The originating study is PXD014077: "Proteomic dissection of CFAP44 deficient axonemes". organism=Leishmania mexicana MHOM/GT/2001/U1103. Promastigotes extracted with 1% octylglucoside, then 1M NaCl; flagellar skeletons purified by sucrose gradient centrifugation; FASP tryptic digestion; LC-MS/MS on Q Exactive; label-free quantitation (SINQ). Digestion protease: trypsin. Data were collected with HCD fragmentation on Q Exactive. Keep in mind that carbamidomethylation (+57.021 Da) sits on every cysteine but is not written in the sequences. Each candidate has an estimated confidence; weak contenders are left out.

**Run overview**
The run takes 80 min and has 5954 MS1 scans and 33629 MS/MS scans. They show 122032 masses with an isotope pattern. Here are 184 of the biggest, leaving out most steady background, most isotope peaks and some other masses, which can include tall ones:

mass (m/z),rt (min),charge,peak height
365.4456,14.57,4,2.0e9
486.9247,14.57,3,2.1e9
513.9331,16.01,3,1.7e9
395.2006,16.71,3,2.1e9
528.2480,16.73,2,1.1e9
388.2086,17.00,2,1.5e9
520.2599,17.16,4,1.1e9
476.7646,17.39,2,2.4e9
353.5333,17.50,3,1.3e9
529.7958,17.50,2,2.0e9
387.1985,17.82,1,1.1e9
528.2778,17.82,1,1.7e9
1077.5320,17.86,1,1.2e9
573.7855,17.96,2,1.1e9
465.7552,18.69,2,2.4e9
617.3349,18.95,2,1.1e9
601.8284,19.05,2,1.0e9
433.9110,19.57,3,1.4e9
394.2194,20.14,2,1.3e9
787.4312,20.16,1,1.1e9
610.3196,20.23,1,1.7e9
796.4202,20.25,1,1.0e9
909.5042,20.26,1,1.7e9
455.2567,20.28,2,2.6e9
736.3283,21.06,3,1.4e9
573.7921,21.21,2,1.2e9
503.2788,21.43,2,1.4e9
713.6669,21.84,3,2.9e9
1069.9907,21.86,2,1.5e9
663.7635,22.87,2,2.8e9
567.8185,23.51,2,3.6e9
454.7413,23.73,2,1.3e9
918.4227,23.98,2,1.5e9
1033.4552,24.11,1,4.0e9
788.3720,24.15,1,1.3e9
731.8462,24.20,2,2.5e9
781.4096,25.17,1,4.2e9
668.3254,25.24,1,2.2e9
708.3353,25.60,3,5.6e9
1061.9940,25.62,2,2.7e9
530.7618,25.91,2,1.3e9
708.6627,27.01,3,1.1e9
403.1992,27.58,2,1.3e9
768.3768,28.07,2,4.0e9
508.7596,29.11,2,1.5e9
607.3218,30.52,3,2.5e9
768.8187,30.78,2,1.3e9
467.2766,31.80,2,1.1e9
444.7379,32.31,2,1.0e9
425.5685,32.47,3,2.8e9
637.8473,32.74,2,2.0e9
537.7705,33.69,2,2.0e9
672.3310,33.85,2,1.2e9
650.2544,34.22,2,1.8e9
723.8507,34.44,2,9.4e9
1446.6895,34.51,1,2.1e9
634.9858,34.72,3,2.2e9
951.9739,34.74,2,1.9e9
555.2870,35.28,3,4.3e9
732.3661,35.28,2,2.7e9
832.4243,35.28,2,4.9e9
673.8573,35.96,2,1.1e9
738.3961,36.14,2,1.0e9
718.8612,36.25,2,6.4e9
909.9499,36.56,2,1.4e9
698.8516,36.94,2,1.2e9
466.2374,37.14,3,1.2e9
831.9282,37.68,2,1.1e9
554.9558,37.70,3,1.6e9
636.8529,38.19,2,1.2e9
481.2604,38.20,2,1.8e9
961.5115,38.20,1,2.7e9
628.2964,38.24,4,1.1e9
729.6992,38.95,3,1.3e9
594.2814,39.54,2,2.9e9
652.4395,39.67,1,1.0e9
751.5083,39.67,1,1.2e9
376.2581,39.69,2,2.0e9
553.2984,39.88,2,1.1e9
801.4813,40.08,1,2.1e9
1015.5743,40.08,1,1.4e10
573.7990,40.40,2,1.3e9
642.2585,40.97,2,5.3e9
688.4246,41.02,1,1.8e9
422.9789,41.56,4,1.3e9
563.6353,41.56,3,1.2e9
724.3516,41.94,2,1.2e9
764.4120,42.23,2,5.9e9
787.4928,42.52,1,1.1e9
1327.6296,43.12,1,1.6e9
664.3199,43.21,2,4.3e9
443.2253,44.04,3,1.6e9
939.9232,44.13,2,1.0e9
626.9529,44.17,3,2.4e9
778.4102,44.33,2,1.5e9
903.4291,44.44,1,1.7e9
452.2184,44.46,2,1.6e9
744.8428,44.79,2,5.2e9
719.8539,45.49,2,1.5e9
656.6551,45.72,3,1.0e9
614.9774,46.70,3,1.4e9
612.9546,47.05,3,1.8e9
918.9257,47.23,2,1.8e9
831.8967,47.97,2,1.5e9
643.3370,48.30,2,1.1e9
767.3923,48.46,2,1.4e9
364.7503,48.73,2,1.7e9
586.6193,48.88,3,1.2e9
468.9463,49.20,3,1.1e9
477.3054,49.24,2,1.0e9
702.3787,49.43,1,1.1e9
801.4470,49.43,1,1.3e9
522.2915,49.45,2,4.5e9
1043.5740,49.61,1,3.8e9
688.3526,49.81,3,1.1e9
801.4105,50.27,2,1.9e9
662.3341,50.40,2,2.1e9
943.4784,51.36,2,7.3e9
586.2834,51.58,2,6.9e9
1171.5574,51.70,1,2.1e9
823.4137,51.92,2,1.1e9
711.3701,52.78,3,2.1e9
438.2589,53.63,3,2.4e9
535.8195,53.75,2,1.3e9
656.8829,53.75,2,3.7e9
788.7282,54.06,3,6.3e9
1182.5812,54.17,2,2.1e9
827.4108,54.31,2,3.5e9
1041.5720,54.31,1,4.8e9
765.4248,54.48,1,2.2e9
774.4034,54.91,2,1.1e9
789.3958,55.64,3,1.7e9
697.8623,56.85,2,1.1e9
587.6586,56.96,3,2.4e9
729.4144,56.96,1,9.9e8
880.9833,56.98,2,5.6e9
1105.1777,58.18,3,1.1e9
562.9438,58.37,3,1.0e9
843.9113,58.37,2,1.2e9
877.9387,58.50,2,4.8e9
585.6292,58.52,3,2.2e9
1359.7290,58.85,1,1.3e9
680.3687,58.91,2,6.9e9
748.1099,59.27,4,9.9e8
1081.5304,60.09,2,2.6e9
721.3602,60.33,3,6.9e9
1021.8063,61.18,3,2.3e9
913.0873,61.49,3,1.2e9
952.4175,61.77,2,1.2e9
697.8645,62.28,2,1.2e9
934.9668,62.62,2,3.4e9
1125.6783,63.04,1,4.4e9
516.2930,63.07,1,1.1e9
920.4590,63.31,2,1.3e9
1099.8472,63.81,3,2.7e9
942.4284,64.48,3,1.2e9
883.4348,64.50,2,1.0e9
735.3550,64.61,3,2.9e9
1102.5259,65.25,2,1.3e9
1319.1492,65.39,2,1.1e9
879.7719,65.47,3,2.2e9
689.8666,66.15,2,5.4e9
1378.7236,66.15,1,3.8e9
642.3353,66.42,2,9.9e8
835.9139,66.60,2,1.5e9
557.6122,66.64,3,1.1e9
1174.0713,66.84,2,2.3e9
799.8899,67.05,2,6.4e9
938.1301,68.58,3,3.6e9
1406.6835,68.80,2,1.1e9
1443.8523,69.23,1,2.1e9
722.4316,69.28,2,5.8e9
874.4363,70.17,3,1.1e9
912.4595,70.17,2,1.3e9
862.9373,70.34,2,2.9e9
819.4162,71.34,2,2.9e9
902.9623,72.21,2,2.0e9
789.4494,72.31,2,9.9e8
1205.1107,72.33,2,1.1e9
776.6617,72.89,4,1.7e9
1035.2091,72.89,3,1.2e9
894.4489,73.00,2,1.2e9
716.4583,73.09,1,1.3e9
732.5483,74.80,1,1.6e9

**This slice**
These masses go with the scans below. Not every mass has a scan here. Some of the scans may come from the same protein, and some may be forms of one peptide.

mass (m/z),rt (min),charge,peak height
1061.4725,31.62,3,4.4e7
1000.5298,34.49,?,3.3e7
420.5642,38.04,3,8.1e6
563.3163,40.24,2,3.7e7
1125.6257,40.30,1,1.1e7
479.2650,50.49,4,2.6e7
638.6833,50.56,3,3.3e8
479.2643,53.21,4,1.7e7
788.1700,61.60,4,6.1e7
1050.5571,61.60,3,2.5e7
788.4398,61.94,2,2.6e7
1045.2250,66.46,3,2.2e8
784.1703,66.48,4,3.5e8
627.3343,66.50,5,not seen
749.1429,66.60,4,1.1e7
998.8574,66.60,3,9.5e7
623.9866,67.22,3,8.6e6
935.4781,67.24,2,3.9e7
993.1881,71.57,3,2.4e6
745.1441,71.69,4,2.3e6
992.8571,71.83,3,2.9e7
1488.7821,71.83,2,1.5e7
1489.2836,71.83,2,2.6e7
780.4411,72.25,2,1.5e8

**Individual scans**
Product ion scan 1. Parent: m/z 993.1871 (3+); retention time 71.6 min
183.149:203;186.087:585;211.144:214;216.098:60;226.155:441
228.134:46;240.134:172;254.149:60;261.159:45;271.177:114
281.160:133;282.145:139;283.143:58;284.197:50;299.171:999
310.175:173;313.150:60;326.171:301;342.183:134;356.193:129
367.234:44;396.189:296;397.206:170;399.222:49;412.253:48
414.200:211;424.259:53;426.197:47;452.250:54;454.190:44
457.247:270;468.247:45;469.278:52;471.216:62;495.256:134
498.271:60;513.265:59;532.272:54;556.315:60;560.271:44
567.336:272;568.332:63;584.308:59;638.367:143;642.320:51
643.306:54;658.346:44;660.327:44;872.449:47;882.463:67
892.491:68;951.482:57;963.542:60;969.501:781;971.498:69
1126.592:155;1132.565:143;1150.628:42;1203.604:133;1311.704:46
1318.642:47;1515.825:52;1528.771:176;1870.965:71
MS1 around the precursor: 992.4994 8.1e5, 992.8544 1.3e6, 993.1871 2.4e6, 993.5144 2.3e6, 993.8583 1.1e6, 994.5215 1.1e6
Fragment ions: 310.175 y2 +YK, 457.247 y3 +F, 556.315 y4 +V, 872.449 y7 +TNT, 969.501 y8 +P, 1132.565 y9 +Y, 1203.604 y10 +A, 1318.642 y11 +D, 1528.771 y13 +PL, 186.087 b2 +NA, 299.171 b3 +I, 412.253 b4 +L, 469.278 b5 +G, 882.463 b9, 951.482 y8-H2O, 281.160 b3-H2O, 282.145 b3-NH3, 452.250 b5-NH3, 271.177 a3, 183.149 internal PI-CO, 211.144 internal PI, 216.098 internal TN, 226.155 internal PK, 284.197 internal ILG, 313.150 internal PTN, 326.171 internal PLD, 342.183 internal PIM, 397.206 internal PLDA, 399.222 internal LGID, 414.200 internal IDNA, 513.265 internal PTNTV, 560.271 internal PLDAY, 567.336 internal PKPIM
Peptide call: NAILGIDNAPKPIMPLDAYPTNTVFYK picked at isotope +1
Conf.: 85%
Could also be: NAILGIDN[Deamidated]APKPIMPLDAYPTNTVFYK, probability 15%
The extra dalton could be deamidation or an isotope peak.

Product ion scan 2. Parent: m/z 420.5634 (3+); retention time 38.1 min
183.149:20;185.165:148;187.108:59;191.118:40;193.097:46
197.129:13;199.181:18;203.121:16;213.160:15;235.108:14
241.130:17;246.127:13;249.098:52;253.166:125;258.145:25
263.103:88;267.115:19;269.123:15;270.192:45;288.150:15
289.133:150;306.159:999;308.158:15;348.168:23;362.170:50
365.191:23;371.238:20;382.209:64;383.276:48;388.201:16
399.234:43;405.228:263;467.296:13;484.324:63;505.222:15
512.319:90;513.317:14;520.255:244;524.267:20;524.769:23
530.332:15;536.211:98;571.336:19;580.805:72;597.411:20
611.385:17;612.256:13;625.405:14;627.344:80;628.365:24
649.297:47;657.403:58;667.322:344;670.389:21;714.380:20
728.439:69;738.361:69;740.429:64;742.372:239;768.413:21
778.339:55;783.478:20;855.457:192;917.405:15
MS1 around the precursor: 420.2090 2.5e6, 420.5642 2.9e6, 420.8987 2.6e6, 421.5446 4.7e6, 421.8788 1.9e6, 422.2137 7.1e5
Fragment ions: 306.159 y2 +MR, 536.211 y4 +N[Deamidated]D, 649.297 y5 +I, 778.339 y6 +E, 524.267 y8++ +LR, 580.805 y9++ +L, 213.160 b2 +VL, 611.385 b5 +LRE, 288.150 y2-H2O, 289.133 y2-NH3, 917.405 y7-NH3, 185.165 a2, 383.276 internal LLR, 399.234 internal LRE, 512.319 internal LLRE, 524.769 y8++ M+1
Peptide call: VLLREIN[Deamidated]DMR
Conf.: 95%

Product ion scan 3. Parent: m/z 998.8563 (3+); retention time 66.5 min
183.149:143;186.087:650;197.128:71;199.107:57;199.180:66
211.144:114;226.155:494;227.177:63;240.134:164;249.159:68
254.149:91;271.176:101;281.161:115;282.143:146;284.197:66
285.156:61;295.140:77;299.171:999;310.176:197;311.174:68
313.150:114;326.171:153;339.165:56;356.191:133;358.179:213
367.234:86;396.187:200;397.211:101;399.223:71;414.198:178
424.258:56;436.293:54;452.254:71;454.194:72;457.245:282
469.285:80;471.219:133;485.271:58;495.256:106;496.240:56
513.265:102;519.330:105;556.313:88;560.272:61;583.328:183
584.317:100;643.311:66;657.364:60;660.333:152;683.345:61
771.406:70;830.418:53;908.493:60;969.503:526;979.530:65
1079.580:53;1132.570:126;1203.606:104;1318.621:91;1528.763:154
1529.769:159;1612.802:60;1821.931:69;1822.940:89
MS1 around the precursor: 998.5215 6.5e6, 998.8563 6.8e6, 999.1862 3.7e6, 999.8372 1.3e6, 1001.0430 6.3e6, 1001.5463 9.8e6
Fragment ions: 310.176 y2 +YK, 457.245 y3 +F, 556.313 y4 +V, 657.364 y5 +T, 771.406 y6 +N, 969.503 y8 +PT, 1132.570 y9 +Y, 1203.606 y10 +A, 1318.621 y11 +D, 1528.763 y13 +PL, 186.087 b2 +NA, 299.171 b3 +I, 979.530 b10, 281.161 b3-H2O, 282.143 b3-NH3, 452.254 b5-NH3, 271.176 a3, 183.149 internal PI-CO, 199.107 internal PT, 199.180 internal IL-CO, 211.144 internal PI, 226.155 internal PK, 227.177 internal IL, 284.197 internal ILG, 295.140 internal PTN-H2O, 313.150 internal PTN, 326.171 internal PLD, 358.179 internal PIM[Oxidation], 397.211 internal PLDA, 399.223 internal LGID, 414.198 internal IDNA, 436.293 internal PKPI, 513.265 internal PTNTV, 560.272 internal PLDAY, 583.328 internal PKPIM[Oxidation], 660.333 internal PTNTVF, 683.345 internal PIM[Oxidation]PLD, 1529.769 y13 M+1
Peptide call: NAILGIDNAPKPIM[Oxidation]PLDAYPTNTVFYK picked at isotope +2
Conf.: 90%
Could also be: NAILGIDN[Deamidated]APKPIM[Oxidation]PLDAYPTNTVFYK picked at isotope +1, probability 5%
The extra dalton could be deamidation or an isotope peak.

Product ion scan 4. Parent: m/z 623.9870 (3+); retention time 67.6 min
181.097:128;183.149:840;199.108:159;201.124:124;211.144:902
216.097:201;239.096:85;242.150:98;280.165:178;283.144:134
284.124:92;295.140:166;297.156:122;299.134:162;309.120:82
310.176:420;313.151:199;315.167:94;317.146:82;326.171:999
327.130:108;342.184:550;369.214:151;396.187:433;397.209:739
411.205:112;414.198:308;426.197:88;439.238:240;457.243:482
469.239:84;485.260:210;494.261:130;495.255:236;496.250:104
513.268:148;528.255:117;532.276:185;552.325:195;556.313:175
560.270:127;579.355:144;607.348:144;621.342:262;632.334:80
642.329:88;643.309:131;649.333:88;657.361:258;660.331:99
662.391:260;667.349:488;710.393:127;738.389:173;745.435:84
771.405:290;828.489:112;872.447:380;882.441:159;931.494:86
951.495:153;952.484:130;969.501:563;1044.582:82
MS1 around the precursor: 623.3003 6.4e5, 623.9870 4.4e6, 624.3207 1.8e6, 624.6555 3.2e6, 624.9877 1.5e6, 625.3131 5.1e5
Fragment ions: 310.176 y2 +YK, 457.243 y3 +F, 556.313 y4 +V, 657.361 y5 +T, 771.405 y6 +N, 872.447 y7 +T, 969.501 y8 +P, 485.260 y8++, 211.144 b2 +PI, 342.184 b3 +M, 439.238 b4 +P, 552.325 b5 +L, 667.349 b6 +D, 738.389 b7 +A, 951.495 y8-H2O, 952.484 y8-NH3, 649.333 b6-H2O, 183.149 a2, 710.393 a7, 181.097 internal PT-H2O, 199.108 internal PT, 201.124 internal TV, 216.097 internal TN, 295.140 internal PTN-H2O, 297.156 internal NTV-H2O, 299.134 internal TNT-H2O, 313.151 internal PTN, 315.167 internal NTV, 317.146 internal TNT, 326.171 internal PLD, 397.209 internal PLDA, 414.198 internal PTNT, 513.268 internal PTNTV, 560.270 internal PLDAY, 660.331 internal PTNTVF
Peptide call: PIMPLDAYPTNTVFYK
Conf.: 99%

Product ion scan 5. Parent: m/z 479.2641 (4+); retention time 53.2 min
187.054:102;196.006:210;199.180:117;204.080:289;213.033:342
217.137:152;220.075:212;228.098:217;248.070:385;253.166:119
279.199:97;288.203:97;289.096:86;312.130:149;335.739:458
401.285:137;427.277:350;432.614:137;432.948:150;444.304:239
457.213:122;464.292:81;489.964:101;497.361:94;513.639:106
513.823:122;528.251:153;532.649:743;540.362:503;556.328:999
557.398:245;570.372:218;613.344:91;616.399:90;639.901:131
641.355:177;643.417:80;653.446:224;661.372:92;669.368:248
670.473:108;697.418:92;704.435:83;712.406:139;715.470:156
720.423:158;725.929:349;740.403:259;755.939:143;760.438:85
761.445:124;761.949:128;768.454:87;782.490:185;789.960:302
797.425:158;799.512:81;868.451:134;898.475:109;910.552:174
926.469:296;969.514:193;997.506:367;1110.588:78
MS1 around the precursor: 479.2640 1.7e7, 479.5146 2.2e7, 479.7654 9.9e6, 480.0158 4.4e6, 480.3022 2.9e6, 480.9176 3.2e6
Fragment ions: -
Peptide call: not identified

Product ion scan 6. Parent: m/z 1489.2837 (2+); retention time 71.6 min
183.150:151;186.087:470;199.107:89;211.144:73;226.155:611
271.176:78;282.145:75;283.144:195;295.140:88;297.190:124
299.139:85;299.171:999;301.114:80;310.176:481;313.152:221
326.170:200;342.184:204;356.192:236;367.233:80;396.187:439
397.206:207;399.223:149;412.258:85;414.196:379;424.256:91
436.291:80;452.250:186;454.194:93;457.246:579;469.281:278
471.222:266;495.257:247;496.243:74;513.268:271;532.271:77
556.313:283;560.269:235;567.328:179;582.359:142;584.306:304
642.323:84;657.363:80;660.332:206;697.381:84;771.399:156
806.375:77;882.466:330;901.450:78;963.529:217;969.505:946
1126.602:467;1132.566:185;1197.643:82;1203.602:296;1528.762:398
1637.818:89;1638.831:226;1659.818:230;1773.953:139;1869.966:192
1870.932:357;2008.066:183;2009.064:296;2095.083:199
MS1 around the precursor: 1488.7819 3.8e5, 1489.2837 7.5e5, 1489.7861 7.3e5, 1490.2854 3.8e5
Fragment ions: 310.176 y2 +YK, 457.246 y3 +F, 556.313 y4 +V, 657.363 y5 +T, 771.399 y6 +N, 969.505 y8 +PT, 1132.566 y9 +Y, 1203.602 y10 +A, 1528.762 y13 +PLD, 1659.818 y14 +M, 1869.966 y16 +PI, 2095.083 y18 +PK, 186.087 b2 +NA, 299.171 b3 +I, 412.258 b4 +L, 469.281 b5 +G, 582.359 b6 +I, 697.381 b7 +D, 882.466 b9 +NA, 1773.953 b17, 2008.066 b19 +AY, 282.145 b3-NH3, 452.250 b5-NH3, 271.176 a3, 183.150 internal PI-CO, 199.107 internal PT, 211.144 internal PI, 226.155 internal PK, 295.140 internal PTN-H2O, 297.190 internal APK, 301.114 internal DNA, 313.152 internal PTN, 326.170 internal PLD, 342.184 internal PIM, 397.206 internal PLDA, 399.223 internal LGID, 414.196 internal IDNA, 436.291 internal PKPI, 513.268 internal PTNTV, 560.269 internal PLDAY, 567.328 internal PKPIM, 660.332 internal PTNTVF, 2009.064 b19 M+1
Peptide call: NAILGIDNAPKPIMPLDAYPTNTVFYK picked at isotope +1
Conf.: 99%

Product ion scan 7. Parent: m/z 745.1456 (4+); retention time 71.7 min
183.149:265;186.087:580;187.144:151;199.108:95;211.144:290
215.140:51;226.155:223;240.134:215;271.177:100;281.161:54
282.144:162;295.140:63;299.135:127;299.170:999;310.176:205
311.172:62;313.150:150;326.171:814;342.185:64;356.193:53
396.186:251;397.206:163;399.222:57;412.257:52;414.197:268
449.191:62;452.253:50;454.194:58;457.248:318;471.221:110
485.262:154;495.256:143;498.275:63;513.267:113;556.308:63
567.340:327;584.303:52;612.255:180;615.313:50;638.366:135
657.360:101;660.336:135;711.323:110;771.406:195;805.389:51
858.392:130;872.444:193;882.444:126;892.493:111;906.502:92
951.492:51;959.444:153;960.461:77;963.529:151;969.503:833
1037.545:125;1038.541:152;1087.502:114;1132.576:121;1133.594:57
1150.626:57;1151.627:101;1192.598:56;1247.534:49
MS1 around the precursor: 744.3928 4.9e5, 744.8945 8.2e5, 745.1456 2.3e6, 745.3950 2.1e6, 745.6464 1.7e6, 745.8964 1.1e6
Fragment ions: 310.176 y2 +YK, 457.248 y3 +F, 556.308 y4 +V, 657.360 y5 +T, 771.406 y6 +N, 872.444 y7 +T, 969.503 y8 +P, 485.262 y8++, 1132.576 y9 +Y, 186.087 b2 +NA, 299.170 b3 +I, 412.257 b4 +L, 951.492 y8-H2O, 281.161 b3-H2O, 282.144 b3-NH3, 452.253 b5-NH3, 271.177 a3, 295.140 internal PTN-H2O, 313.150 internal PTN, 326.171 internal PLD, 342.185 internal PIM, 397.206 internal PLDA, 399.222 internal LGID, 414.197 internal IDNA, 513.267 internal PTNTV, 660.336 internal PTNTVF
Peptide call: NAILGIDNAPKPIMPLDAYPTNTVFYK picked at isotope +1
Conf.: 85%
Could also be: none of these, probability 15%

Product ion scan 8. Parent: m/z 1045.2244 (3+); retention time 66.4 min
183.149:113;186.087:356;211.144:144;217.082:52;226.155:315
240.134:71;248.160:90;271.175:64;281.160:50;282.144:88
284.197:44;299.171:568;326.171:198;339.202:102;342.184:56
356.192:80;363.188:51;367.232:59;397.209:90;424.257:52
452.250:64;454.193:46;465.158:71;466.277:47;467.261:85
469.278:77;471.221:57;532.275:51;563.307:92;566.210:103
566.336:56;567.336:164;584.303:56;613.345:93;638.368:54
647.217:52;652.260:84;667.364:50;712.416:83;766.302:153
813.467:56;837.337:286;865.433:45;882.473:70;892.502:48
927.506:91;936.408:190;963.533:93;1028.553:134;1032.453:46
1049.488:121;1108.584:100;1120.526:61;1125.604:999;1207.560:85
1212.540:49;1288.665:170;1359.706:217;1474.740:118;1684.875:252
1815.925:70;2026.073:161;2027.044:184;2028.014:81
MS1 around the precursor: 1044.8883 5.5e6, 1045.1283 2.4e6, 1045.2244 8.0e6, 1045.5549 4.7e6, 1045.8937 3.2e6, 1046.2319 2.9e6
Fragment ions: 466.277 y3 +YKR, 613.345 y4 +F, 712.416 y5 +V, 813.467 y6 +T, 927.506 y7 +N, 1028.553 y8 +T, 1125.604 y9 +P, 563.307 y9++, 1288.665 y10 +Y, 1359.706 y11 +A, 1474.740 y12 +D, 1684.875 y14 +PL, 1815.925 y15 +M, 2026.073 y17 +PI, 186.087 b2 +NA, 299.171 b3 +I, 469.278 b5 +LG, 882.473 b9, 1108.584 y9-NH3, 281.160 b3-H2O, 282.144 b3-NH3, 452.250 b5-NH3, 865.433 b9-NH3, 271.175 a3, 183.149 internal PI-CO, 211.144 internal PI, 226.155 internal PK, 284.197 internal ILG, 326.171 internal PLD, 342.184 internal PIM, 397.209 internal PLDA, 567.336 internal PKPIM
Peptide call: NAILGIDNAPKPIMPLDAYPTNTVFYKR picked at isotope +1
Conf.: 99%

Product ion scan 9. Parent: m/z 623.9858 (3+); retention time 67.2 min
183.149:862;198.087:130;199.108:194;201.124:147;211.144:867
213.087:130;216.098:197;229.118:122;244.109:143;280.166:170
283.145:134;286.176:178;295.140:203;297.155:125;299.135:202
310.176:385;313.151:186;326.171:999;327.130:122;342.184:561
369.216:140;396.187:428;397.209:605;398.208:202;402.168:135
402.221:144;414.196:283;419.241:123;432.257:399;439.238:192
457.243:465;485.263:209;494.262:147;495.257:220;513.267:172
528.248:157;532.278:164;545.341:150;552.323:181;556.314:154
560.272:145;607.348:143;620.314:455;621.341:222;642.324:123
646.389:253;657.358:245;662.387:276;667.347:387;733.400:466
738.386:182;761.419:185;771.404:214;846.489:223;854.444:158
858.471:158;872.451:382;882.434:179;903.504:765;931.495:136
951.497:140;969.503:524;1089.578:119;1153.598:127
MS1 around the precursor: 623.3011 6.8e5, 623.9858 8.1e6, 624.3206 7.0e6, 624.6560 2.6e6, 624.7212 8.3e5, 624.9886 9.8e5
The same precursor as scan 4 and at about the same time. Shared peaks include scan 4's b7, y2, y3, y4, y5, y6, y7 and y8.
Fragment ions: 310.176 y2 +YK, 457.243 y3 +F, 556.314 y4 +V, 657.358 y5 +T, 771.404 y6 +N, 872.451 y7 +T, 969.503 y8 +P, 211.144 b2 +PI, 342.184 b3 +M, 439.238 b4 +P, 552.323 b5 +L, 667.347 b6 +D, 738.386 b7 +A, 854.444 y7-H2O, 951.497 y8-H2O, 183.149 a2, 295.140 internal PTN-H2O, 313.151 internal PTN, 326.171 internal PLD, 397.209 internal PLDA, 414.196 internal PTNT, 513.267 internal PTNTV, 560.272 internal PLDAY
Peptide call: PIMPLDAYPTNTVFYK
Conf.: 99%

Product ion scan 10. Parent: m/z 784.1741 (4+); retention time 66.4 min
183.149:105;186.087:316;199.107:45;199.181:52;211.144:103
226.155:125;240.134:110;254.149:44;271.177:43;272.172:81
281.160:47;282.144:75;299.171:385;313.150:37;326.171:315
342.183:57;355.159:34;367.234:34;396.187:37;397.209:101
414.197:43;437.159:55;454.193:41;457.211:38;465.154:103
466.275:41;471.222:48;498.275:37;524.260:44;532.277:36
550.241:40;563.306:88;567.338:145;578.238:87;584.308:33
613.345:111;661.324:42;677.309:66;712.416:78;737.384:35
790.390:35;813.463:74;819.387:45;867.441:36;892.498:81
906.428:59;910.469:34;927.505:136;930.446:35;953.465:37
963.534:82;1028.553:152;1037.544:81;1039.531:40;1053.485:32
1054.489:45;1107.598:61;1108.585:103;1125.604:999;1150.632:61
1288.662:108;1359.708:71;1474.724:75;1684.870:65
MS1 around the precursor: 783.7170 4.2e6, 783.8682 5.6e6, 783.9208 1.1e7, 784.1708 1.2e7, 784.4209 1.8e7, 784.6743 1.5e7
Fragment ions: 466.275 y3 +YKR, 613.345 y4 +F, 712.416 y5 +V, 813.463 y6 +T, 927.505 y7 +N, 1028.553 y8 +T, 1125.604 y9 +P, 563.306 y9++, 1288.662 y10 +Y, 1359.708 y11 +A, 1474.724 y12 +D, 1684.870 y14 +PL, 186.087 b2 +NA, 299.171 b3 +I, 1108.585 y9-NH3, 281.160 b3-H2O, 282.144 b3-NH3, 271.177 a3, 183.149 internal PI-CO, 199.107 internal PT, 211.144 internal PI, 226.155 internal PK, 313.150 internal PTN, 326.171 internal PLD, 342.183 internal PIM, 397.209 internal PLDA, 414.197 internal IDNA, 457.211 internal MPLD
Peptide call: NAILGIDNAPKPIMPLDAYPTNTVFYKR picked at isotope +1
Conf.: 90%
Could also be: NAILGIDN[Deamidated]APKPIMPLDAYPTNTVFYKR, probability 5%
The extra dalton could be deamidation or an isotope peak.

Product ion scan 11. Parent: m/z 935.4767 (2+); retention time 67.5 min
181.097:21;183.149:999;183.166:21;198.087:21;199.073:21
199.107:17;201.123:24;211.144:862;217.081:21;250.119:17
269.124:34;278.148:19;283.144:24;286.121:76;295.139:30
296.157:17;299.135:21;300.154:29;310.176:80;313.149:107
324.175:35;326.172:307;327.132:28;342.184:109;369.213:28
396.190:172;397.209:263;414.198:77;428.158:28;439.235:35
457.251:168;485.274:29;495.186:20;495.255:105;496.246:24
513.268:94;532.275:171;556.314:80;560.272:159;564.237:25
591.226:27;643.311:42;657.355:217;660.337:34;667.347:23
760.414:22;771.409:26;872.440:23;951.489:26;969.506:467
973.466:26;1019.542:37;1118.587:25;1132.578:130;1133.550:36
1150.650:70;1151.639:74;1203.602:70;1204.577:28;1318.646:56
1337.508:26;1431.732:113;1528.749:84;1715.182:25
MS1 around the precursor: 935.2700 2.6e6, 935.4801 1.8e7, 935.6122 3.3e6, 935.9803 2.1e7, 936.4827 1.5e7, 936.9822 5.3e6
Same neutral mass as scan 4, at another charge and at about the same time. Shared peaks include that scan's b6, y2, y3, y4, y5, y6, y7 and y8.
Fragment ions: 310.176 y2 +YK, 457.251 y3 +F, 556.314 y4 +V, 657.355 y5 +T, 771.409 y6 +N, 872.440 y7 +T, 969.506 y8 +P, 1132.578 y9 +Y, 1203.602 y10 +A, 1318.646 y11 +D, 1431.732 y12 +L, 1528.749 y13 +P, 211.144 b2 +PI, 342.184 b3 +M, 439.235 b4 +P, 667.347 b6 +LD, 951.489 y8-H2O, 324.175 b3-H2O, 183.149 a2, 181.097 internal PT-H2O, 199.107 internal PT, 201.123 internal TV, 295.139 internal PTN-H2O, 300.154 internal LDA, 313.149 internal PTN, 326.172 internal PLD, 397.209 internal PLDA, 414.198 internal PTNT, 513.268 internal PTNTV, 560.272 internal PLDAY, 660.337 internal PTNTVF
Peptide call: PIMPLDAYPTNTVFYK
Conf.: 99%

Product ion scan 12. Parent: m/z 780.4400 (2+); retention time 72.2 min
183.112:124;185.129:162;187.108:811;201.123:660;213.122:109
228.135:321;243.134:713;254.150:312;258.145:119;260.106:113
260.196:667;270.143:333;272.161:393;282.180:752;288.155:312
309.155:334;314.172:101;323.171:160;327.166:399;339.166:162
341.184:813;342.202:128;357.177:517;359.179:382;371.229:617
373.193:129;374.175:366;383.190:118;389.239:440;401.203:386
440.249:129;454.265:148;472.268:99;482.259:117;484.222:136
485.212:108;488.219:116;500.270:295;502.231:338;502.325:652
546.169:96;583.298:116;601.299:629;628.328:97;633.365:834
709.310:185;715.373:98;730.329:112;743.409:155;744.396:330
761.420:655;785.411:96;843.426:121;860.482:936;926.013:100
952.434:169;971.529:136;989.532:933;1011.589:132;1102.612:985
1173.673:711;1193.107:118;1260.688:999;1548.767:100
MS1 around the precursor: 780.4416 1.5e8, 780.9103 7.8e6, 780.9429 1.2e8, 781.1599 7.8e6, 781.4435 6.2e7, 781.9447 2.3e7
Fragment ions: 260.196 y2 +LK, 389.239 y3 +E, 502.325 y4 +L, 633.365 y5 +M, 761.420 y6 +Q, 860.482 y7 +V, 989.532 y8 +E, 1102.612 y9 +L, 1173.673 y10 +A, 1260.688 y11 +S, 187.108 b2 +VS, 371.229 y3-H2O, 743.409 y6-H2O, 744.396 y6-NH3, 971.529 y8-H2O, 282.180 b3-H2O, 440.249 b5-H2O, 183.112 internal SI-H2O, 185.129 internal AL, 201.123 internal SI, 228.135 internal VQ, 243.134 internal LE, 254.150 internal ISA-H2O, 260.106 internal QM, 270.143 internal SIS-H2O, 272.161 internal ISA, 288.155 internal SIS, 314.172 internal ALE, 339.166 internal EVQ-H2O, 342.202 internal LEV, 357.177 internal EVQ, 373.193 internal QML, 374.175 internal MLE, 401.203 internal SALE, 488.219 internal EVQM, 502.231 internal QMLE
Peptide call: VSISALEVQMLELK
Conf.: 99%

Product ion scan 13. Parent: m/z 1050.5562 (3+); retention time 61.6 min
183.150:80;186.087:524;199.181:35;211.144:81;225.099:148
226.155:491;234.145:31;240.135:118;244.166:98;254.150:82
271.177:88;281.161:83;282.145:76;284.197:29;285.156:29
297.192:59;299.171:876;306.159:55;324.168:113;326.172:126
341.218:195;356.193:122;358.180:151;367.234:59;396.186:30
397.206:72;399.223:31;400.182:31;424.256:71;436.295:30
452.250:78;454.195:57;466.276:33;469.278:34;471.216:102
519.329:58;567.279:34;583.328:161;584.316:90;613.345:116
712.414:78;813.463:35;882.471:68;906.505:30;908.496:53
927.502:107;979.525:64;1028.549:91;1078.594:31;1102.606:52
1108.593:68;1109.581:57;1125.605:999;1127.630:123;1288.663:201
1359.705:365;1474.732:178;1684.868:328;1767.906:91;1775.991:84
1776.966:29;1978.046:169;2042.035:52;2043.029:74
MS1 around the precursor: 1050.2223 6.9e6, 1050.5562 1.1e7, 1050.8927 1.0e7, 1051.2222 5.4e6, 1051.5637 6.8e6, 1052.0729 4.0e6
Fragment ions: 466.276 y3 +YKR, 613.345 y4 +F, 712.414 y5 +V, 813.463 y6 +T, 927.502 y7 +N, 1028.549 y8 +T, 1125.605 y9 +P, 1288.663 y10 +Y, 1359.705 y11 +A, 1474.732 y12 +D, 1684.868 y14 +PL, 2042.035 y17 +PIM[Oxidation], 186.087 b2 +NA, 299.171 b3 +I, 469.278 b5 +LG, 882.471 b9, 979.525 b10 +P, 1767.906 y15-CH4SO, 1978.046 y17-CH4SO, 281.161 b3-H2O, 282.145 b3-NH3, 452.250 b5-NH3, 271.177 a3, 183.150 internal PI-CO, 211.144 internal PI, 226.155 internal PK, 284.197 internal ILG, 297.192 internal APK, 326.172 internal PLD, 358.180 internal PIM[Oxidation], 397.206 internal PLDA, 399.223 internal LGID, 400.182 internal GIDN, 583.328 internal PKPIM[Oxidation], 2043.029 y17 M+1
Peptide call: NAILGIDNAPKPIM[Oxidation]PLDAYPTNTVFYKR picked at isotope +1
Conf.: 98%

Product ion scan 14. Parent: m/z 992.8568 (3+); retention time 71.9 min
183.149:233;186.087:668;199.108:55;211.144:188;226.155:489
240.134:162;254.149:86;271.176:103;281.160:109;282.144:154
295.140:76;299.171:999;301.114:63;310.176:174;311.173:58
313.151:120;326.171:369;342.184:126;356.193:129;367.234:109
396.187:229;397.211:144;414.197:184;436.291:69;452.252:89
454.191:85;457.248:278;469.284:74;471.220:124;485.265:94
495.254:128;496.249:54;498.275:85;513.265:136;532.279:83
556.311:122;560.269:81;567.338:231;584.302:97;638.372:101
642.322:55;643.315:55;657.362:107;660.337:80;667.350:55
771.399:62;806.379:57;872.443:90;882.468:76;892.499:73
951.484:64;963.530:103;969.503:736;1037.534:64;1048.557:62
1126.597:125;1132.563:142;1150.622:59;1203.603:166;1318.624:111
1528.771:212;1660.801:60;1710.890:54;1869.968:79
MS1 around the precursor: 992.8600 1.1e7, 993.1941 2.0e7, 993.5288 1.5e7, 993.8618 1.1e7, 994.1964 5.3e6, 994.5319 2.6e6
Against scan 4, the neutral mass is about 1106.61 Da heavier. Shared peaks include that scan's y2, y3, y4, y5, y6, y7, y8 and y8++.
Fragment ions: 310.176 y2 +YK, 457.248 y3 +F, 556.311 y4 +V, 657.362 y5 +T, 771.399 y6 +N, 872.443 y7 +T, 969.503 y8 +P, 485.265 y8++, 1132.563 y9 +Y, 1203.603 y10 +A, 1318.624 y11 +D, 1528.771 y13 +PL, 1869.968 y16 +PIM, 186.087 b2 +NA, 299.171 b3 +I, 469.284 b5 +LG, 882.468 b9, 951.484 y8-H2O, 281.160 b3-H2O, 282.144 b3-NH3, 452.252 b5-NH3, 271.176 a3, 183.149 internal PI-CO, 199.108 internal PT, 211.144 internal PI, 226.155 internal PK, 295.140 internal PTN-H2O, 301.114 internal DNA, 313.151 internal PTN, 326.171 internal PLD, 342.184 internal PIM, 397.211 internal PLDA, 414.197 internal IDNA, 436.291 internal PKPI, 513.265 internal PTNTV, 560.269 internal PLDAY, 660.337 internal PTNTVF, 667.350 internal PIMPLD
Peptide call: NAILGIDNAPKPIMPLDAYPTNTVFYK
Conf.: 99%

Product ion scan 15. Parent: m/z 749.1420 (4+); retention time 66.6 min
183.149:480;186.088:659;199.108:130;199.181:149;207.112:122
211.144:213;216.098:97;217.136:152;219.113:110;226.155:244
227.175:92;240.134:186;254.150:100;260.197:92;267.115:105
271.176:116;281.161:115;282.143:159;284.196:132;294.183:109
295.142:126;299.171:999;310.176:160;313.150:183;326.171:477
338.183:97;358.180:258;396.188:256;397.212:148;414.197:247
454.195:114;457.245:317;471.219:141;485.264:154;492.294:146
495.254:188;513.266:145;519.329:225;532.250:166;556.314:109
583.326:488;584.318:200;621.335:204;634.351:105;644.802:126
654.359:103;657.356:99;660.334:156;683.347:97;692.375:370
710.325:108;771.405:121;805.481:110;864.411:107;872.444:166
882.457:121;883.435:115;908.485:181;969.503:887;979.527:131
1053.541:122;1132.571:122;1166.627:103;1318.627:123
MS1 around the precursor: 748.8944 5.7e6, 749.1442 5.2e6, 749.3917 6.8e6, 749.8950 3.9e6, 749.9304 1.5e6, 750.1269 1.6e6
Fragment ions: 310.176 y2 +YK, 457.245 y3 +F, 556.314 y4 +V, 657.356 y5 +T, 771.405 y6 +N, 872.444 y7 +T, 969.503 y8 +P, 485.264 y8++, 1132.571 y9 +Y, 1318.627 y11 +DA, 186.088 b2 +NA, 299.171 b3 +I, 882.457 b9, 979.527 b10 +P, 281.161 b3-H2O, 282.143 b3-NH3, 271.176 a3, 284.196 internal ILG, 295.142 internal PTN-H2O, 313.150 internal PTN, 326.171 internal PLD, 358.180 internal PIM[Oxidation], 414.197 internal IDNA, 513.266 internal PTNTV, 583.326 internal PKPIM[Oxidation], 660.334 internal PTNTVF, 683.347 internal PIM[Oxidation]PLD
Peptide call: NAILGIDNAPKPIM[Oxidation]PLDAYPTNTVFYK picked at isotope +1
Conf.: 90%
Could also be: NAILGIDN[Deamidated]APKPIM[Oxidation]PLDAYPTNTVFYK, probability 10%
The extra dalton could be deamidation or an isotope peak.

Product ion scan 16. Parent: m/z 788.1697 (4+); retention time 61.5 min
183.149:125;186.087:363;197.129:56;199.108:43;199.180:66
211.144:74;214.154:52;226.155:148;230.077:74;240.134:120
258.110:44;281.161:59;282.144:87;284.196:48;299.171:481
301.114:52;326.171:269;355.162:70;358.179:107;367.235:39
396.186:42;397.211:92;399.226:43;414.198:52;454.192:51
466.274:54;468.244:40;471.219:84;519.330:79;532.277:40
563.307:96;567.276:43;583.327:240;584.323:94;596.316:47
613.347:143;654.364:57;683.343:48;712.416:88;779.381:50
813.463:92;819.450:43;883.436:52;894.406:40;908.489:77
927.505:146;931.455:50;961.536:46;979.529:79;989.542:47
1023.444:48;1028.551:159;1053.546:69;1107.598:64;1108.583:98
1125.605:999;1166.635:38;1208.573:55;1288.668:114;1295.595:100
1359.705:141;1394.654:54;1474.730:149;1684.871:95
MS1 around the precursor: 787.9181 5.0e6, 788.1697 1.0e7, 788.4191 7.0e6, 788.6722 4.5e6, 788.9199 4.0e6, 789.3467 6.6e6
Fragment ions: 466.274 y3 +YKR, 613.347 y4 +F, 712.416 y5 +V, 813.463 y6 +T, 927.505 y7 +N, 1028.551 y8 +T, 1125.605 y9 +P, 563.307 y9++, 1288.668 y10 +Y, 1359.705 y11 +A, 1474.730 y12 +D, 1684.871 y14 +PL, 186.087 b2 +NA, 299.171 b3 +I, 979.529 b10, 596.316 y4-NH3, 1108.583 y9-NH3, 281.161 b3-H2O, 282.144 b3-NH3, 183.149 internal PI-CO, 199.108 internal PT, 211.144 internal PI, 226.155 internal PK, 230.077 internal DN, 284.196 internal ILG, 301.114 internal DNA, 326.171 internal PLD, 358.179 internal PIM[Oxidation], 397.211 internal PLDA, 399.226 internal LGID, 414.198 internal IDNA, 583.327 internal PKPIM[Oxidation], 683.343 internal PIM[Oxidation]PLD
Peptide call: NAILGIDNAPKPIM[Oxidation]PLDAYPTNTVFYKR picked at isotope +1
Conf.: 95%

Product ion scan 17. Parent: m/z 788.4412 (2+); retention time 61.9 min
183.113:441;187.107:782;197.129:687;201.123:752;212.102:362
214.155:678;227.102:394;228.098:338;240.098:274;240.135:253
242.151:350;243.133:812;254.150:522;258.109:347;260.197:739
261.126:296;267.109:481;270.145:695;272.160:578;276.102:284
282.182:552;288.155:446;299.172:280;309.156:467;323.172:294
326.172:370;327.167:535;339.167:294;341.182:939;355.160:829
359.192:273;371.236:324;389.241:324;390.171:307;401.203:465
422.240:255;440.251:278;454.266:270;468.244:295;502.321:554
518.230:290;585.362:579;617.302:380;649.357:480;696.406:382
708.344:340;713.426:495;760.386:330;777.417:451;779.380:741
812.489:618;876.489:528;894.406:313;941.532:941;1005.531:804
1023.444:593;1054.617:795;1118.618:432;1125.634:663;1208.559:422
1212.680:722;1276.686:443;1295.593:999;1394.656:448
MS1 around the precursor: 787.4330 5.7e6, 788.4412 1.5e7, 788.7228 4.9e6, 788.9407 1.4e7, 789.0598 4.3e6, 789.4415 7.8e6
Against scan 12, this peptide measures about 16.00 Da heavier. Shared peaks include that scan's b2, y2, y3 and y4. Moved by the same mass: that scan's y5 to 649.357, y6 to 777.417, y7 to 876.489, y8 to 1005.531, y9 to 1118.618.
Fragment ions: 260.197 y2 +LK, 389.241 y3 +E, 502.321 y4 +L, 649.357 y5 +M[Oxidation], 777.417 y6 +Q, 876.489 y7 +V, 1005.531 y8 +E, 1118.618 y9 +L, 1276.686 y11 +SA, 187.107 b2 +VS, 371.236 y3-H2O, 585.362 y5-CH4SO, 760.386 y6-NH3, 812.489 y7-CH4SO, 941.532 y8-CH4SO, 1054.617 y9-CH4SO, 1212.680 y11-CH4SO, 282.182 b3-H2O, 440.251 b5-H2O, 254.150 internal ISA-H2O, 270.145 internal SIS-H2O, 272.160 internal ISA, 288.155 internal SIS, 359.192 internal SISA, 390.171 internal M[Oxidation]LE, 401.203 internal SALE, 518.230 internal QM[Oxidation]LE
Peptide call: VSISALEVQM[Oxidation]LELK
Conf.: 99%

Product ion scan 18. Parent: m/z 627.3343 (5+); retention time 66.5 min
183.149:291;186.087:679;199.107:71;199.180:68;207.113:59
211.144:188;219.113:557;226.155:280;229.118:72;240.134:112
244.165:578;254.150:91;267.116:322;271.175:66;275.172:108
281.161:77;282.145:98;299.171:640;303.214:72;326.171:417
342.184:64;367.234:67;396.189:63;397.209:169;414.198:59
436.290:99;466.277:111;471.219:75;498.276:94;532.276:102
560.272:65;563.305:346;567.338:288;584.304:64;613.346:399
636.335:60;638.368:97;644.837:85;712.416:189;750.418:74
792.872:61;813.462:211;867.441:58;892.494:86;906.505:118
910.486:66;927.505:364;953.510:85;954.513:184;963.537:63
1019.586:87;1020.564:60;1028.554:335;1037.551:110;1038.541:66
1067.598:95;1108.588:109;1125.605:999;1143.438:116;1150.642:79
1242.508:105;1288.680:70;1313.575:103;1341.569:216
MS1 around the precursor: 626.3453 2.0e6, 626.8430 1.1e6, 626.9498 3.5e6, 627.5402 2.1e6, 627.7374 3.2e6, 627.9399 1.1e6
Against scan 14, this peptide measures about 156.09 Da heavier. Recurring here: that scan's b2 and b3. Moved by the same mass, divided by the ion's charge: scan 14's y3 to 613.346 (y4 here), y5 to 813.462 (y6 here), y6 to 927.505 (y7 here), y8 to 1125.605 (y9 here), y8++ to 563.305 (y9++ here).
Fragment ions: 303.214 y2 +KR, 466.277 y3 +Y, 613.346 y4 +F, 712.416 y5 +V, 813.462 y6 +T, 927.505 y7 +N, 1028.554 y8 +T, 1125.605 y9 +P, 563.305 y9++, 1288.680 y10 +Y, 644.837 y10++, 186.087 b2 +NA, 299.171 b3 +I, 910.486 y7-NH3, 1108.588 y9-NH3, 281.161 b3-H2O, 282.145 b3-NH3, 271.175 a3, 183.149 internal PI-CO, 199.107 internal PT, 211.144 internal PI, 226.155 internal PK, 229.118 internal ID, 326.171 internal PLD, 342.184 internal PIM, 397.209 internal PLDA, 414.198 internal IDNA, 436.290 internal PKPI, 560.272 internal PLDAY
Peptide call: NAILGIDNAPKPIMPLDAYPTNTVFYKR
Conf.: 90%

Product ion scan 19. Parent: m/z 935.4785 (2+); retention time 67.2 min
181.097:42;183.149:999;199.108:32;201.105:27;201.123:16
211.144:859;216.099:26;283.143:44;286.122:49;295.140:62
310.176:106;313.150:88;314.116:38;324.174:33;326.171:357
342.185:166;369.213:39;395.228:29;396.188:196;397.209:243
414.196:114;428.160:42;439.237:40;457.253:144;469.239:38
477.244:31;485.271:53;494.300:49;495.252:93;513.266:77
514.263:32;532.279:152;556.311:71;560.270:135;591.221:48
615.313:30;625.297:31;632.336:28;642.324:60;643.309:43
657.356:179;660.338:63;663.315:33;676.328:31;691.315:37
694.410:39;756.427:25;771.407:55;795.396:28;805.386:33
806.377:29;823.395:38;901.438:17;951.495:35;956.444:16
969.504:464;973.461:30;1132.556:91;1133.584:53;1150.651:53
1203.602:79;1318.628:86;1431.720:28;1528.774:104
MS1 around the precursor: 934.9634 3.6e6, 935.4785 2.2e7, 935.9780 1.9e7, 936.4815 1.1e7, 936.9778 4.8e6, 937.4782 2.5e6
The same neutral mass as scan 4, in a different charge state and at about the same time. Recurring here: scan 4's b2, b3, b4, y2, y4, y5, y6 and y8.
Fragment ions: 310.176 y2 +YK, 556.311 y4 +VF, 657.356 y5 +T, 771.407 y6 +N, 969.504 y8 +PT, 1132.556 y9 +Y, 1203.602 y10 +A, 1318.628 y11 +D, 1431.720 y12 +L, 1528.774 y13 +P, 211.144 b2 +PI, 342.185 b3 +M, 439.237 b4 +P, 901.438 b8, 951.495 y8-H2O, 324.174 b3-H2O, 183.149 a2, 181.097 internal PT-H2O, 199.108 internal PT, 201.123 internal TV, 216.099 internal TN, 295.140 internal PTN-H2O, 313.150 internal PTN, 326.171 internal PLD, 397.209 internal PLDA, 414.196 internal PTNT, 513.266 internal PTNTV, 560.270 internal PLDAY, 660.338 internal PTNTVF
Peptide call: PIMPLDAYPTNTVFYK
Conf.: 99%

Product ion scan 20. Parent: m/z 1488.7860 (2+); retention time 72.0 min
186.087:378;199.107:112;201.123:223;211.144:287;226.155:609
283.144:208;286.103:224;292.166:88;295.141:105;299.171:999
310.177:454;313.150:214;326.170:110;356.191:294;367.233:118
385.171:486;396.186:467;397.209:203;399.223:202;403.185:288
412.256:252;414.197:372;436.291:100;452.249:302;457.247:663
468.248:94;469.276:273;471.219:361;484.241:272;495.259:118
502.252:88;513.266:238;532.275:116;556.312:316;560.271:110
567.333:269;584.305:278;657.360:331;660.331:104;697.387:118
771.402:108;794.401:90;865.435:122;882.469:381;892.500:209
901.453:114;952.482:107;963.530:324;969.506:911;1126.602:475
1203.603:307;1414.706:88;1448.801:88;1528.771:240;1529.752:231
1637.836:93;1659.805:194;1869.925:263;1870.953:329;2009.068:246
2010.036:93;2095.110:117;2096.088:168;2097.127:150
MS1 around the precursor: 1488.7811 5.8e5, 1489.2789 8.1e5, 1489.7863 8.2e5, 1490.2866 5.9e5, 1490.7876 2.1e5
Same neutral mass as scan 14, in a different charge state and at about the same time. The peaks in common include that scan's y2, y3, y4, y5, y6, y8, y10 and y13.
Fragment ions: 310.177 y2 +YK, 457.247 y3 +F, 556.312 y4 +V, 657.360 y5 +T, 771.402 y6 +N, 969.506 y8 +PT, 1203.603 y10 +AY, 1528.771 y13 +PLD, 1659.805 y14 +M, 1869.925 y16 +PI, 2095.110 y18 +PK, 186.087 b2 +NA, 299.171 b3 +I, 412.256 b4 +L, 469.276 b5 +G, 697.387 b7 +ID, 882.469 b9 +NA, 1448.801 b14, 292.166 y2-H2O, 952.482 y8-NH3, 452.249 b5-NH3, 794.401 b8-NH3, 865.435 b9-NH3, 199.107 internal PT, 201.123 internal TV, 211.144 internal PI, 226.155 internal PK, 295.141 internal PTN-H2O, 313.150 internal PTN, 326.170 internal PLD, 397.209 internal PLDA, 399.223 internal LGID, 414.197 internal IDNA, 436.291 internal PKPI, 513.266 internal PTNTV, 560.271 internal PLDAY, 567.333 internal PKPIM, 660.331 internal PTNTVF
Peptide call: NAILGIDNAPKPIMPLDAYPTNTVFYK
Conf.: 99%

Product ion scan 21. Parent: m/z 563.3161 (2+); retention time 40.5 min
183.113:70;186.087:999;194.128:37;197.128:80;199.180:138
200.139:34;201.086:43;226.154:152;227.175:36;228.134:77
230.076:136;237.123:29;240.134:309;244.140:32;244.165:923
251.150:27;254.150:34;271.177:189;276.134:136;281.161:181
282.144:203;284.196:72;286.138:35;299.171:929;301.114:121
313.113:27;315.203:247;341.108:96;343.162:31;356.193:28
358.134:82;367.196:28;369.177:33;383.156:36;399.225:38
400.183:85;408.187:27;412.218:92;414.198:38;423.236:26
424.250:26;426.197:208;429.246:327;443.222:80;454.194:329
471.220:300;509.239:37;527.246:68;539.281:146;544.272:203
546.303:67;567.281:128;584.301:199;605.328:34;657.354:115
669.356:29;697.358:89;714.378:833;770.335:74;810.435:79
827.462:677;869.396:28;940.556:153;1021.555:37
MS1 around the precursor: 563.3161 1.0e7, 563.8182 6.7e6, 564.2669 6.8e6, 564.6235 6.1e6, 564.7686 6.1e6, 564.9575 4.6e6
Against scan 20, this peptide measures about 1850.94 Da lighter. The peaks in common include that scan's b2 and b3. Moved by the same mass: that scan's y18 to 244.165 (y2 here).
Fragment ions: 244.165 y2 +PK, 315.203 y3 +A, 429.246 y4 +N, 544.272 y5 +D, 657.354 y6 +I, 714.378 y7 +G, 827.462 y8 +L, 186.087 b2 +NA, 299.171 b3 +I, 226.154 y2-H2O, 412.218 y4-NH3, 527.246 y5-NH3, 697.358 y7-NH3, 810.435 y8-NH3, 281.161 b3-H2O, 282.144 b3-NH3, 271.177 a3, 199.180 internal IL-CO, 227.175 internal IL, 230.076 internal DN, 284.196 internal ILG, 286.138 internal GID, 301.114 internal DNA, 343.162 internal IDN, 399.225 internal LGID, 400.183 internal GIDN, 414.198 internal IDNA
Peptide call: NAILGIDNAPK
Conf.: 99%

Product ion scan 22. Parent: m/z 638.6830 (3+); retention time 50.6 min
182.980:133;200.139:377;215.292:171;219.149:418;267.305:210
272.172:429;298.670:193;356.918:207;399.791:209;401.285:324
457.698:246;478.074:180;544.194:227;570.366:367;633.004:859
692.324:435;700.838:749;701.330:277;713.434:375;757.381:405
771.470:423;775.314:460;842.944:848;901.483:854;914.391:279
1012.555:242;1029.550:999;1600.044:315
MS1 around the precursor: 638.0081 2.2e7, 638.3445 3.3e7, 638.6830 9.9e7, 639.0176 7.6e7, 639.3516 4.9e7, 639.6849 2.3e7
Fragment ions: 401.285 y3 +ILR, 771.470 y6 +QEI, 570.366 y9++ +RLV, 775.314 b8, 700.838 b13++, 757.381 b14++ +I, 914.391 b9-NH3, 457.698 b9-NH3++, 692.324 b13-NH3++, 633.004 p-NH3+++
Peptide call: RSCAGAGDRLVQEIILR
Conf.: 90%

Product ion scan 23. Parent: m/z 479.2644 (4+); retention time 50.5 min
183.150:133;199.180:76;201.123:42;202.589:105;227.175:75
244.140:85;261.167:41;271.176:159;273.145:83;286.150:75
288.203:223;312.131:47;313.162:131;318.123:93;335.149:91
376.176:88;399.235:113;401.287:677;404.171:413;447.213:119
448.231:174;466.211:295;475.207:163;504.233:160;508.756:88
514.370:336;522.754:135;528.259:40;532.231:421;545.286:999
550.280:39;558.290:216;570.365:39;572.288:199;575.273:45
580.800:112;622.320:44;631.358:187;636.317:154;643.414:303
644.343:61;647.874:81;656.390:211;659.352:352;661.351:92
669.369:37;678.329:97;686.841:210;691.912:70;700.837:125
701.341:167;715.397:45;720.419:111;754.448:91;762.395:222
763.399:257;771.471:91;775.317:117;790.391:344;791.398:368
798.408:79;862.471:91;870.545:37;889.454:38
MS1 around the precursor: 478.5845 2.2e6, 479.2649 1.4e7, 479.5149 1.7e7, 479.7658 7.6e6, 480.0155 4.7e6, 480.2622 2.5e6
Same neutral mass as scan 22, in a different charge state and at about the same time. The peaks in common include that scan's b8, b13++, y3, y6 and y9++.
Fragment ions: 288.203 y2 +LR, 401.287 y3 +I, 514.370 y4 +I, 643.414 y5 +E, 771.471 y6 +Q, 870.545 y7 +V, 570.365 y9++ +RL, 656.390 y11++ +GD, 691.912 y12++ +A, 720.419 y13++ +G, 244.140 b2 +RS, 404.171 b3 +C, 202.589 b3++, 475.207 b4 +A, 532.231 b5 +G, 775.317 b8 +AGD, 466.211 b9++ +R, 522.754 b10++ +L, 572.288 b11++ +V, 636.317 b12++ +Q, 700.837 b13++ +E, 271.176 y2-NH3, 754.448 y6-NH3, 647.874 y11-NH3++, 376.176 a3, 447.213 a4, 504.233 a5, 199.180 internal II-CO, 227.175 internal II, 701.341 b13++ M+1
Peptide call: RSCAGAGDRLVQEIILR
Conf.: 99%

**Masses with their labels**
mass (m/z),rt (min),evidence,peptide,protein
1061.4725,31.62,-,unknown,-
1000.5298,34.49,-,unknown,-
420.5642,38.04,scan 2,VLLREIN[Deamidated]DMR,Flagellar attachment zone protein 1 conserved domain-containing protein (E9AYH6)
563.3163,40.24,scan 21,NAILGIDNAPK,Flagellar attachment zone protein 1 conserved domain-containing protein (E9AYH6)
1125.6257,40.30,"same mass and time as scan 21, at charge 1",NAILGIDNAPK,Flagellar attachment zone protein 1 conserved domain-containing protein (E9AYH6)
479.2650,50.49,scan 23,RSCAGAGDRLVQEIILR,Flagellar attachment zone protein 1 conserved domain-containing protein (E9AYH6)
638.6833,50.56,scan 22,RSCAGAGDRLVQEIILR,Flagellar attachment zone protein 1 conserved domain-containing protein (E9AYH6)
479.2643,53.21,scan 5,unknown,-
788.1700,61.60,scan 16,NAILGIDNAPKPIM[Oxidation]PLDAYPTNTVFYKR picked at isotope +1,Flagellar attachment zone protein 1 conserved domain-containing protein (E9AYH6)
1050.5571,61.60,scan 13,NAILGIDNAPKPIM[Oxidation]PLDAYPTNTVFYKR picked at isotope +1,Flagellar attachment zone protein 1 conserved domain-containing protein (E9AYH6)
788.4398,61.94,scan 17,VSISALEVQM[Oxidation]LELK,Flagellar attachment zone protein 1 conserved domain-containing protein (E9AYH6)
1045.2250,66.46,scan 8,NAILGIDNAPKPIMPLDAYPTNTVFYKR picked at isotope +1,Flagellar attachment zone protein 1 conserved domain-containing protein (E9AYH6)
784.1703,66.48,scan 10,NAILGIDNAPKPIMPLDAYPTNTVFYKR picked at isotope +1,Flagellar attachment zone protein 1 conserved domain-containing protein (E9AYH6)
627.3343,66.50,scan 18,NAILGIDNAPKPIMPLDAYPTNTVFYKR,Flagellar attachment zone protein 1 conserved domain-containing protein (E9AYH6)
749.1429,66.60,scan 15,NAILGIDNAPKPIM[Oxidation]PLDAYPTNTVFYK picked at isotope +1,Flagellar attachment zone protein 1 conserved domain-containing protein (E9AYH6)
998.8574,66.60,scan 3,NAILGIDNAPKPIM[Oxidation]PLDAYPTNTVFYK picked at isotope +2,Flagellar attachment zone protein 1 conserved domain-containing protein (E9AYH6)
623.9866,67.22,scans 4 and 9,PIMPLDAYPTNTVFYK,Flagellar attachment zone protein 1 conserved domain-containing protein (E9AYH6)
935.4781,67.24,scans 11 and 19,PIMPLDAYPTNTVFYK,Flagellar attachment zone protein 1 conserved domain-containing protein (E9AYH6)
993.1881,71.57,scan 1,NAILGIDNAPKPIMPLDAYPTNTVFYK picked at isotope +1,Flagellar attachment zone protein 1 conserved domain-containing protein (E9AYH6)
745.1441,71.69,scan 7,NAILGIDNAPKPIMPLDAYPTNTVFYK picked at isotope +1,Flagellar attachment zone protein 1 conserved domain-containing protein (E9AYH6)
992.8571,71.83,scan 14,NAILGIDNAPKPIMPLDAYPTNTVFYK,Flagellar attachment zone protein 1 conserved domain-containing protein (E9AYH6)
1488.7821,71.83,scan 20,NAILGIDNAPKPIMPLDAYPTNTVFYK,Flagellar attachment zone protein 1 conserved domain-containing protein (E9AYH6)
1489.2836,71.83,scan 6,NAILGIDNAPKPIMPLDAYPTNTVFYK picked at isotope +1,Flagellar attachment zone protein 1 conserved domain-containing protein (E9AYH6)
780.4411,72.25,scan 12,VSISALEVQMLELK,Flagellar attachment zone protein 1 conserved domain-containing protein (E9AYH6)

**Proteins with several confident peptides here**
- Scans 1, 2, 3, 4, 6, 7, 8, 9, 10, 11, 12, 13, 14, 15, 16, 17, 18, 19, 20, 21, 22 and 23: 7 peptides of Flagellar attachment zone protein 1 conserved domain-containing protein (LMXM_26_1960, E9AYH6). These scans cover residues 316-383 of its 801 residues.